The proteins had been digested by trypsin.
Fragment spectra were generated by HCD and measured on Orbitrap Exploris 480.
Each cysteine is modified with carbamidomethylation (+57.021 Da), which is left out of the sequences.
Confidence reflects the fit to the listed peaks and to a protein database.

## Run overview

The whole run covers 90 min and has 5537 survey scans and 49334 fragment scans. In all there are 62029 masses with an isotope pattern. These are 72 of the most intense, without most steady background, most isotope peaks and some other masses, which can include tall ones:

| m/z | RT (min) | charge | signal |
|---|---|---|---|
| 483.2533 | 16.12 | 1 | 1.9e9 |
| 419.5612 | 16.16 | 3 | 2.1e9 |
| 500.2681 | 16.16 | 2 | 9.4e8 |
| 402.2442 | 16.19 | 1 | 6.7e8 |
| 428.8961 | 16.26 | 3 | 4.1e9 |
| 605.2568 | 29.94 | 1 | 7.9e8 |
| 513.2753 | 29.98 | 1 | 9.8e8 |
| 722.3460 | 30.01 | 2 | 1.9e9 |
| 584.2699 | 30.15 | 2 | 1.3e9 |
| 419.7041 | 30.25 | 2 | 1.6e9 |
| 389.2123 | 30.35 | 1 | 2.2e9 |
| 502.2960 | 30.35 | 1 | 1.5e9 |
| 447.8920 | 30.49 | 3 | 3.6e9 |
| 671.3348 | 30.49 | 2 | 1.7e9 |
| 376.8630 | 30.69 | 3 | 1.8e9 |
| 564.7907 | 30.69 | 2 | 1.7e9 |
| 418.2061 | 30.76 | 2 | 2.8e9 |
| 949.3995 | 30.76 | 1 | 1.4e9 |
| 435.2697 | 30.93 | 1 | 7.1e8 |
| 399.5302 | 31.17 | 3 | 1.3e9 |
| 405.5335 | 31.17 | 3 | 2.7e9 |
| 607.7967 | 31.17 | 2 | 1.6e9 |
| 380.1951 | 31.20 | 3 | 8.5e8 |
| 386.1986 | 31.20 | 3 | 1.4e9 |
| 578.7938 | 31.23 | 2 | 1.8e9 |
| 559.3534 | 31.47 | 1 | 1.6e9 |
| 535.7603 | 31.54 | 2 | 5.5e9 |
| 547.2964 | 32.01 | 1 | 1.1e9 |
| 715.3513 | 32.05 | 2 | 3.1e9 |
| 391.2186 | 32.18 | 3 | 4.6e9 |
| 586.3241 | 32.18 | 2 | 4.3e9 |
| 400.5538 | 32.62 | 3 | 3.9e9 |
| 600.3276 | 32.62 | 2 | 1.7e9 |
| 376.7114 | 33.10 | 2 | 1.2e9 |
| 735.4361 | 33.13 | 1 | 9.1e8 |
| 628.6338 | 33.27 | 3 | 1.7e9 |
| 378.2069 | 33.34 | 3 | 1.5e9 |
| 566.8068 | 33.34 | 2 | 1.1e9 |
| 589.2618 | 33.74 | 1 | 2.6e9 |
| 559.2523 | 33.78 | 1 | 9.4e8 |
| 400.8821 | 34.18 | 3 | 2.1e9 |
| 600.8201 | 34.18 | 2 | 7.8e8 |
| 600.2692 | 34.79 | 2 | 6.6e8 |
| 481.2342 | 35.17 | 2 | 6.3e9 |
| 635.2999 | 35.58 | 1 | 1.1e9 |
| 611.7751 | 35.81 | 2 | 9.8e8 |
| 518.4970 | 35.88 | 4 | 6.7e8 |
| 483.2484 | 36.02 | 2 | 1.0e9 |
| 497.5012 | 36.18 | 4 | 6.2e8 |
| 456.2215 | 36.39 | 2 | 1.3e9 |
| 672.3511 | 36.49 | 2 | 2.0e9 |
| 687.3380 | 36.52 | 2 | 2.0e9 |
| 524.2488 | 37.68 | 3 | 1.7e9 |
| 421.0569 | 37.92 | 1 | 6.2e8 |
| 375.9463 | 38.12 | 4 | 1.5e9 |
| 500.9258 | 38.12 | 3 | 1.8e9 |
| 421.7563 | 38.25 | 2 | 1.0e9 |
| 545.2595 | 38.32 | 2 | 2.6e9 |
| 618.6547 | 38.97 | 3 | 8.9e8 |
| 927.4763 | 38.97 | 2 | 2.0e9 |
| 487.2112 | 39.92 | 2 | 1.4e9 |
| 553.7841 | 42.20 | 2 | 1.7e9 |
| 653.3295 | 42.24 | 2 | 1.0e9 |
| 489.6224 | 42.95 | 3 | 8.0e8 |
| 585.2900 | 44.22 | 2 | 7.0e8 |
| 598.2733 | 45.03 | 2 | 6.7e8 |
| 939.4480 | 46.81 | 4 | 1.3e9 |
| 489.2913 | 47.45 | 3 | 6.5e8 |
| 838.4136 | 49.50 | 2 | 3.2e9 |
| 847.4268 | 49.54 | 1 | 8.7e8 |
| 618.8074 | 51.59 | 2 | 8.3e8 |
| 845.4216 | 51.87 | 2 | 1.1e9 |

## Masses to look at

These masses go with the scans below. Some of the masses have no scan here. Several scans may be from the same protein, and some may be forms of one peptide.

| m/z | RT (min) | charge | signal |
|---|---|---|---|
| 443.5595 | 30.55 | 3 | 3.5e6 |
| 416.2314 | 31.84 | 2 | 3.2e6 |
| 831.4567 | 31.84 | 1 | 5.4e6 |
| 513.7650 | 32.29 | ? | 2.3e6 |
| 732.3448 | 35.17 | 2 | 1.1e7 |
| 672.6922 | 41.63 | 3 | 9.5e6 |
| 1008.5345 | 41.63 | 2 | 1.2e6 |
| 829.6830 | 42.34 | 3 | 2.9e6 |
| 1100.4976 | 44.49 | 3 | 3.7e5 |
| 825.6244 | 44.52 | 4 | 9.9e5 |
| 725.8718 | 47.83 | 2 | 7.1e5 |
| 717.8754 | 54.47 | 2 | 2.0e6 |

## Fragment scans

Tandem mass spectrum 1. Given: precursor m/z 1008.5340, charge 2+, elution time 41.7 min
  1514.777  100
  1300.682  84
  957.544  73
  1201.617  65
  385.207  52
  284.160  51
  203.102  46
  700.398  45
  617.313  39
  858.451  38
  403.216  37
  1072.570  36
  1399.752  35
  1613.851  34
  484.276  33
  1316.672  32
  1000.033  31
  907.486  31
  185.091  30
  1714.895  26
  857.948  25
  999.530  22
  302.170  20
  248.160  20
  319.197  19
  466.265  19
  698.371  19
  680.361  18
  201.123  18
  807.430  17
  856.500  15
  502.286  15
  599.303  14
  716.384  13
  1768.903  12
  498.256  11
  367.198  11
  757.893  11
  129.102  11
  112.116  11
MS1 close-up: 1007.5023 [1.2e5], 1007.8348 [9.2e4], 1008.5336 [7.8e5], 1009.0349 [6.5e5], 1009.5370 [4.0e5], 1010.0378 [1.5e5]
Peak annotations:
* 129.102 = y1-18
* 185.091 = b2-18
* 201.123 = internal-TV
* 203.102 = b2
* 248.160 = y2
* 284.160 = b3-18
* 302.170 = b3
* 319.197 = y3
* 385.207 = b4-18
* 403.216 = b4
* 484.276 = b5-18
* 502.286 = b5
* 599.303 = b6-18
* 617.313 = b6
* 698.371 = b7-18
* 700.398 = y7
* 716.384 = b7
* 757.893 = y14(2+)
* 807.430 = y15(2+)
* 856.500 = y8
* 857.948 = y16(2+)
* 858.451 = y16(2+) isotope
* 907.486 = y17(2+)
* 957.544 = y9
* 999.530 = parent-18(2+)
* 1000.033 = parent-18(2+) isotope
* 1072.570 = y10
* 1201.617 = y11
* 1300.682 = y12
* 1316.672 = b12
* 1399.752 = y13
* 1514.777 = y14
* 1613.851 = y15
* 1714.895 = y16
* 1768.903 = b17
Best candidate: TTVTVDVVEDTRPGQVATK
Chance of being right: 99%
Other candidates: none in contention
Source protein: BnaCnng32920D protein (BnaCnng32920D, A0A078J5N2)

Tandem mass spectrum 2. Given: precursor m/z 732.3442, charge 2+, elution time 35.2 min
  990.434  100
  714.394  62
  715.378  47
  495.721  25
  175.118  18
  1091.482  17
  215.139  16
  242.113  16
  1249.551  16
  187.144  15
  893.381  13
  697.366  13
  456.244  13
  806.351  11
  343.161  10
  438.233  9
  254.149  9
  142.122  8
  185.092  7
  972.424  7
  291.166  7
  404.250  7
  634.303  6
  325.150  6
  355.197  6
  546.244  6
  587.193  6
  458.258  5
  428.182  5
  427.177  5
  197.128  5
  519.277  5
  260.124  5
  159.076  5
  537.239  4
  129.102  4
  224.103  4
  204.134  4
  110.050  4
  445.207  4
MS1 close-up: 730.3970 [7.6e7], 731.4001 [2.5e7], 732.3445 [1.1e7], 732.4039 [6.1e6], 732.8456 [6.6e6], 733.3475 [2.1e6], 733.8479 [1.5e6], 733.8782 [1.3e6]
Peak annotations:
* 129.102 = y1-18
* 159.076 = internal-TG
* 185.092 = internal-PS
* 187.144 = a2
* 197.128 = b2-18
* 204.134 = y2
* 215.139 = b2
* 224.103 = internal-PSG-18
* 242.113 = internal-PSG
* 254.149 = b3-18
* 260.124 = internal-TGT
* 291.166 = y3
* 343.161 = internal-TPSG
* 355.197 = b4-18
* 404.250 = y4
* 456.244 = b5-18
* 495.721 = y10(2+)
* 519.277 = y5
* 537.239 = y11-18(2+)
* 546.244 = y11(2+)
* 587.193 = internal-PSGDDD
* 634.303 = y6
* 806.351 = y8
* 893.381 = y9
* 972.424 = y10-18
* 990.434 = y10
* 1091.482 = y11
* 1249.551 = y13
Best candidate: LTGTTPSGDDDLSGK
Chance of being right: 99%
Other candidates: none in contention
Source protein: BnaCnng32920D protein (BnaCnng32920D, A0A078J5N2)

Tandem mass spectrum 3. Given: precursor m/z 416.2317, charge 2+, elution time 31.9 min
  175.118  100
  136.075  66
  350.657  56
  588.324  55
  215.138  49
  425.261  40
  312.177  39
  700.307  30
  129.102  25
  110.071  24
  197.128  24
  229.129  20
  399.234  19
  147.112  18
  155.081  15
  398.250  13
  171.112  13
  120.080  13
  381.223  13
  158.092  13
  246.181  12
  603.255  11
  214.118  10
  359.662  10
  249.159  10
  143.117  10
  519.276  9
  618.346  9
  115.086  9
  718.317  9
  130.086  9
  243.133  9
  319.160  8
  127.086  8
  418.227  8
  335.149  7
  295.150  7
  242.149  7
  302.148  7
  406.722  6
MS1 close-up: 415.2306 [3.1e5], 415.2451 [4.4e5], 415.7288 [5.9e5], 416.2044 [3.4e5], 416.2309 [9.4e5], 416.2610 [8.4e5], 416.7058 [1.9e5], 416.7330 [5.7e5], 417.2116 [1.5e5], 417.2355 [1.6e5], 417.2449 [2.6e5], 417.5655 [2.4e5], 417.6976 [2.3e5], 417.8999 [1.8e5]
Peak annotations:
* 129.102 = y1-18
* 130.086 = y1-17
* 147.112 = y1
* 214.118 = b2
* 319.160 = y3
* 418.227 = y4
* 519.276 = y5
* 618.346 = y6
Best candidate: VNVTVGDK
Chance of being right: 90%
Other candidates: none in contention
Source protein: BnaCnng32920D protein (BnaCnng32920D, A0A078J5N2)

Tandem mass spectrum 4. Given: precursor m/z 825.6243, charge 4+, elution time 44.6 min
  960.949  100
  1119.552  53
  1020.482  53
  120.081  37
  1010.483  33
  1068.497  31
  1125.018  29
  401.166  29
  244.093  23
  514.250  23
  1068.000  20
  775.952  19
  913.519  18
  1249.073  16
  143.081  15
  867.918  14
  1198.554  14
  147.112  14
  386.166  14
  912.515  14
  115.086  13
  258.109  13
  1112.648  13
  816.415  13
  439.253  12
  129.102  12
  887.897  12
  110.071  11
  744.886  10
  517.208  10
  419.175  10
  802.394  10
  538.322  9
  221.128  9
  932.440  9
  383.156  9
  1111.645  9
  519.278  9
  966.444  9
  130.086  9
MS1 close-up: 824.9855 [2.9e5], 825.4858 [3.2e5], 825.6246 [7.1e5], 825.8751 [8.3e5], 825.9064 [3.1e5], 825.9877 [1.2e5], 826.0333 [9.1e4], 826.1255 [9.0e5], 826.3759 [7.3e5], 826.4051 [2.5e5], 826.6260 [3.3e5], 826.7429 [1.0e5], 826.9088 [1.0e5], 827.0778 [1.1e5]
Peak annotations:
* 115.086 = a2
* 120.081 = immonium F
* 129.102 = y1-18
* 130.086 = y1-17
* 143.081 = b2
* 147.112 = y1
* 244.093 = internal-DQ
* 258.109 = b3
* 386.166 = b4
* 401.166 = internal-DVGE
* 517.208 = b5
* 519.278 = y5
* 744.886 = y13(2+)
* 802.394 = y14(2+)
* 867.918 = y15(2+)
* 932.440 = y16(2+)
* 960.949 = y17(2+)
* 1010.483 = y18(2+)
* 1068.000 = y19(2+)
* 1068.497 = y19(2+) isotope
* 1125.018 = y20(2+)
* 1198.554 = y21(2+)
* 1249.073 = y22(2+)
Best candidate: AADQMTGQTFNDVGEMDEEDRKVNVTVGDK
Chance of being right: 99%
Other candidates: none in contention
Source protein: BnaCnng32920D protein (BnaCnng32920D, A0A078J5N2)
Further peaks fit a co-eluting peptide: VPELVAKPELQNIAK, 2+, precursor 824.98. Ions: b4 439.253, b5 538.322, y8 912.515, y10 1111.645

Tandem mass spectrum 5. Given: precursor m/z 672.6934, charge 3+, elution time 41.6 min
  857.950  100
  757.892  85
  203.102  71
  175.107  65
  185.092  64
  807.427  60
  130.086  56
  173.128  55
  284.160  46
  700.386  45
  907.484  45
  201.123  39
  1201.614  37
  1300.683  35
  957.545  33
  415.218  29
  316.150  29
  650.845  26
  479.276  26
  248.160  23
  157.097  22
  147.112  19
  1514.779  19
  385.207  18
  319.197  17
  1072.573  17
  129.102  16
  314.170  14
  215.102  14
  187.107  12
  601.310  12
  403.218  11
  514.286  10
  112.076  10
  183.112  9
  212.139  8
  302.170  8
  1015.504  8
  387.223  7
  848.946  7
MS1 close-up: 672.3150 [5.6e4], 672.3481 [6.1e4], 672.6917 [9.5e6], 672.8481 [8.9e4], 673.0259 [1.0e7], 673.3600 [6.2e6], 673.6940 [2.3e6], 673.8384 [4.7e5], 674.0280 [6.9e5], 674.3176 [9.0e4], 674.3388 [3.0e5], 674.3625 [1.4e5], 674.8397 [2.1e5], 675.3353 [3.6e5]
The same neutral mass as scan 1, at another charge and at about the same time. Shared peaks include that scan's y10, y11, y12, y14, y14(2+), y15(2+), y16(2+) and y17(2+).
Peak annotations:
* 129.102 = y1-18
* 130.086 = y1-17
* 147.112 = y1
* 175.107 = a2
* 185.092 = b2-18
* 187.107 = internal-VD-28
* 201.123 = y4-17(2+)
* 203.102 = b2
* 215.102 = internal-VD
* 248.160 = y2
* 284.160 = b3-18
* 302.170 = b3
* 314.170 = internal-VDV
* 316.150 = internal-TVD
* 319.197 = y3
* 385.207 = b4-18
* 403.218 = b4
* 415.218 = internal-VTVD
* 479.276 = y9(2+)
* 601.310 = y11(2+)
* 650.845 = y12(2+)
* 757.892 = y14(2+)
* 807.427 = y15(2+)
* 848.946 = y16-18(2+)
* 857.950 = y16(2+)
* 907.484 = y17(2+)
* 957.545 = y9
* 1072.573 = y10
* 1201.614 = y11
* 1300.683 = y12
* 1514.779 = y14
Best candidate: TTVTVDVVEDTRPGQVATK
Chance of being right: 99%
Other candidates: none in contention
Source protein: BnaCnng32920D protein (BnaCnng32920D, A0A078J5N2)

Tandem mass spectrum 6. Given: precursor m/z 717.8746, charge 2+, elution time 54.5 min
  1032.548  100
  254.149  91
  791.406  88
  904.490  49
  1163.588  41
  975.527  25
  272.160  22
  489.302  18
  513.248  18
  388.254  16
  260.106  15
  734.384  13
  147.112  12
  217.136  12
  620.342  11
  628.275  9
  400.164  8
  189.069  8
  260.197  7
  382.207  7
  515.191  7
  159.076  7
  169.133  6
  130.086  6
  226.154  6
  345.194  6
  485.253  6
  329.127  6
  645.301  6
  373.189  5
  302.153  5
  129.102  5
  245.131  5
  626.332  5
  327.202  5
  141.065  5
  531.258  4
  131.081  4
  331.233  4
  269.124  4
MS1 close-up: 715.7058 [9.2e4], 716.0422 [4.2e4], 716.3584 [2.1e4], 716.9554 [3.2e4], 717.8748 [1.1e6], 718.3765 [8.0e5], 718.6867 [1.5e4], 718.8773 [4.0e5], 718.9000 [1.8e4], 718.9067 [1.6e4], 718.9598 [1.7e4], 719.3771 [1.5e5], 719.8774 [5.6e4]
Peak annotations:
* 129.102 = y1-18
* 130.086 = y1-17
* 131.081 = a2
* 141.065 = b2-18
* 147.112 = y1
* 159.076 = b2
* 189.069 = internal-MG
* 217.136 = internal-IM-28
* 245.131 = internal-IM
* 254.149 = b3-18
* 260.106 = internal-MGA
* 260.197 = y2
* 272.160 = b3
* 302.153 = internal-IMG
* 331.233 = y3
* 373.189 = internal-IMGA
* 388.254 = y4
* 489.302 = y5
* 513.248 = b6-18
* 531.258 = b6
* 620.342 = y6
* 626.332 = b7-18
* 734.384 = y7
* 791.406 = y8
* 904.490 = y9
* 975.527 = y10
* 1032.548 = y11
* 1163.588 = y12
Best candidate: GTIMGALGNMTGAIK
Chance of being right: 99%
Other candidates: none in contention
Source protein: BnaCnng32920D protein (BnaCnng32920D, A0A078J5N2)

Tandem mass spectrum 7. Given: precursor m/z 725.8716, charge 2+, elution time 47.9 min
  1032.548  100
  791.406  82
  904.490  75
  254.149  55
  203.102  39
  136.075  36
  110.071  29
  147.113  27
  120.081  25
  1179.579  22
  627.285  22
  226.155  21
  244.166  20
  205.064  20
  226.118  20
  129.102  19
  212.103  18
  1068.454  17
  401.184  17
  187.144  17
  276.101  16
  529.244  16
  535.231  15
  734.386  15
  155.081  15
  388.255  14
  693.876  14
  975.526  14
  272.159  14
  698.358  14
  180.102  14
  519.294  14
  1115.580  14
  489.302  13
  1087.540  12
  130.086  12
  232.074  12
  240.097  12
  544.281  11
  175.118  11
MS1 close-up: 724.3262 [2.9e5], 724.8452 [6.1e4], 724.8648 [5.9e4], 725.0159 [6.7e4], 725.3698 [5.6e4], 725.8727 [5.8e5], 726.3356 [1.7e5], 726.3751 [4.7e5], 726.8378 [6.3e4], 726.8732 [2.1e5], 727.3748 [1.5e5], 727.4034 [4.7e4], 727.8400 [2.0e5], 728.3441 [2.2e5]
Compared with scan 6, this peptide measures about 15.99 Da heavier. Recurring here: scan 6's y1, y4, y5, y7, y8, y9, y10 and y11. Shifted by that mass: that scan's y12 to 1179.579.
Peak annotations:
* 129.102 = y1-18
* 130.086 = y1-17
* 147.113 = y1
* 205.064 = internal-M[+15.9949]G
* 244.166 = a3
* 254.149 = b3-18
* 272.159 = b3
* 276.101 = internal-M[+15.9949]GA
* 388.255 = y4
* 401.184 = b4-18
* 489.302 = y5
* 529.244 = b6-18
* 693.876 = parent-64(2+)
* 734.386 = y7
* 791.406 = y8
* 904.490 = y9
* 975.526 = y10
* 1032.548 = y11
* 1115.580 = y12-64
* 1179.579 = y12
Best candidate: GTIM[+15.9949]GALGNMTGAIK
Chance of being right: 99%
Other candidates: none in contention
Source protein: BnaCnng32920D protein (BnaCnng32920D, A0A078J5N2)

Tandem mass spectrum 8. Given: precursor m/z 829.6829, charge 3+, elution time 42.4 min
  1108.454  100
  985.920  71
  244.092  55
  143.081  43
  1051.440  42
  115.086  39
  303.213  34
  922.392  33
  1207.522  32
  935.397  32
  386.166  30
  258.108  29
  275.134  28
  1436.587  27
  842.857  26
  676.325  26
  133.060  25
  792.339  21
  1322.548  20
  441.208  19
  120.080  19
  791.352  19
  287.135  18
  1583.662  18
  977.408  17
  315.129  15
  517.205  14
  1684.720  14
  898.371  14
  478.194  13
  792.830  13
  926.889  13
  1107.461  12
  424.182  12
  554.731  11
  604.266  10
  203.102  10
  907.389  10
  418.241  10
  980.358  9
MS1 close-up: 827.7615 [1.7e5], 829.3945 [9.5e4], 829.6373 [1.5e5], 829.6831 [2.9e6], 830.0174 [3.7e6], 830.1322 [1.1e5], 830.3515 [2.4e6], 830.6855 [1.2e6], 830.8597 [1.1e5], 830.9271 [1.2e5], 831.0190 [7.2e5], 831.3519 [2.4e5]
Compared with scan 4, the neutral mass is about 812.44 Da lighter. The peaks in common include scan 4's b2, b3, b4 and b5. Moved by the same mass, divided by the ion's charge: that scan's y17(2+) to 554.731 (y9(2+) here), y18(2+) to 604.266 (y10(2+) here), y21(2+) to 792.339 (y13(2+) here), y22(2+) to 842.857 (y14(2+) here).
Peak annotations:
* 115.086 = a2
* 120.080 = immonium F
* 143.081 = b2
* 244.092 = internal-DQ
* 258.108 = b3
* 287.135 = internal-TGQ
* 303.213 = y2
* 315.129 = internal-ADQ
* 386.166 = b4
* 418.241 = y3
* 478.194 = internal-TFND
* 517.205 = b5
* 554.731 = y9(2+)
* 604.266 = y10(2+)
* 676.325 = y5
* 791.352 = y6
* 792.339 = y13(2+)
* 842.857 = y14(2+)
* 898.371 = y15-17(2+)
* 922.392 = y7
* 926.889 = y16-17(2+)
* 935.397 = y16(2+)
* 977.408 = y17-17(2+)
* 985.920 = y17(2+)
* 1051.440 = b10
* 1108.454 = y9
* 1207.522 = y10
* 1322.548 = y11
* 1583.662 = y13
* 1684.720 = y14
Best candidate: AADQMTGQTFNDVGEMDEEDRK
Chance of being right: 99%
Other candidates: none in contention
Source protein: BnaCnng32920D protein (BnaCnng32920D, A0A078J5N2)

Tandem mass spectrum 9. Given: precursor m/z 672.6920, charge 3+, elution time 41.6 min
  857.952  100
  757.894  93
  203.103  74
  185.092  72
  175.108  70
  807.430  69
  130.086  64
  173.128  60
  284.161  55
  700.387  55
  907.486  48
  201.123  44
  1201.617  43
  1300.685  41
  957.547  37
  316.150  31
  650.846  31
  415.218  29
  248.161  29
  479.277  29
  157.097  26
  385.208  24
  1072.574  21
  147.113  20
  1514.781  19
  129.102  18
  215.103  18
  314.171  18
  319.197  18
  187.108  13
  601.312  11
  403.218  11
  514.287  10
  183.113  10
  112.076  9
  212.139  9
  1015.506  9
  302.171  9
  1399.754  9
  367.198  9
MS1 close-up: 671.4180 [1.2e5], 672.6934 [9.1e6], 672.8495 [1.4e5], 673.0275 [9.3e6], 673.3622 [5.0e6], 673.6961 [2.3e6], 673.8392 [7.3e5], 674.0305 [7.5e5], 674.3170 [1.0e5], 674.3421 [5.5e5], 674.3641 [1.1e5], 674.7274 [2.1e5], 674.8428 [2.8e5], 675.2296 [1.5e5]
The same neutral mass as scan 1, in a different charge state and at about the same time. The peaks in common include that scan's y11, y12, y13, y14, y14(2+), y15(2+), y16(2+) and y17(2+).
Peak annotations:
* 129.102 = y1-18
* 130.086 = y1-17
* 147.113 = y1
* 175.108 = a2
* 185.092 = b2-18
* 187.108 = internal-VD-28
* 201.123 = y4-17(2+)
* 203.103 = b2
* 215.103 = internal-VD
* 248.161 = y2
* 284.161 = b3-18
* 302.171 = b3
* 314.171 = internal-VDV
* 316.150 = internal-TVD
* 319.197 = y3
* 385.208 = b4-18
* 403.218 = b4
* 415.218 = internal-VTVD
* 479.277 = y9(2+)
* 601.312 = y11(2+)
* 650.846 = y12(2+)
* 757.894 = y14(2+)
* 807.430 = y15(2+)
* 857.952 = y16(2+)
* 907.486 = y17(2+)
* 957.547 = y9
* 1072.574 = y10
* 1201.617 = y11
* 1300.685 = y12
* 1399.754 = y13
* 1514.781 = y14
Best candidate: TTVTVDVVEDTRPGQVATK
Chance of being right: 99%
Other candidates: none in contention
Source protein: BnaCnng32920D protein (BnaCnng32920D, A0A078J5N2)

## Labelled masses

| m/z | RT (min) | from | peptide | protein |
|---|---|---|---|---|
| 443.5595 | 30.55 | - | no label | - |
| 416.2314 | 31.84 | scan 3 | VNVTVGDK | BnaCnng32920D protein (A0A078J5N2) |
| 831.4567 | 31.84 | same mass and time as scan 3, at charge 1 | VNVTVGDK | BnaCnng32920D protein (A0A078J5N2) |
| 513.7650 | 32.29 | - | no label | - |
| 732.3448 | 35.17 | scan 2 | LTGTTPSGDDDLSGK | BnaCnng32920D protein (A0A078J5N2) |
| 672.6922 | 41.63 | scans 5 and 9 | TTVTVDVVEDTRPGQVATK | BnaCnng32920D protein (A0A078J5N2) |
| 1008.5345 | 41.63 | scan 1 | TTVTVDVVEDTRPGQVATK | BnaCnng32920D protein (A0A078J5N2) |
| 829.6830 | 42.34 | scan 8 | AADQMTGQTFNDVGEMDEEDRK | BnaCnng32920D protein (A0A078J5N2) |
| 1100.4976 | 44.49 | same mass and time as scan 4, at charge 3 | AADQMTGQTFNDVGEMDEEDRKVNVTVGDK | BnaCnng32920D protein (A0A078J5N2) |
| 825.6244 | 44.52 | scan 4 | AADQMTGQTFNDVGEMDEEDRKVNVTVGDK | BnaCnng32920D protein (A0A078J5N2) |
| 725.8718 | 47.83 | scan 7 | GTIM[+15.9949]GALGNMTGAIK | BnaCnng32920D protein (A0A078J5N2) |
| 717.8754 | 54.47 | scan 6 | GTIMGALGNMTGAIK | BnaCnng32920D protein (A0A078J5N2) |

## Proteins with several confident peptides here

- Scans 1, 2, 3, 4, 5, 6, 7, 8 and 9: 6 peptides of BnaCnng32920D protein (BnaCnng32920D, A0A078J5N2). These scans cover residues 367-381, 384-417 and 420-449 of its 452 residues.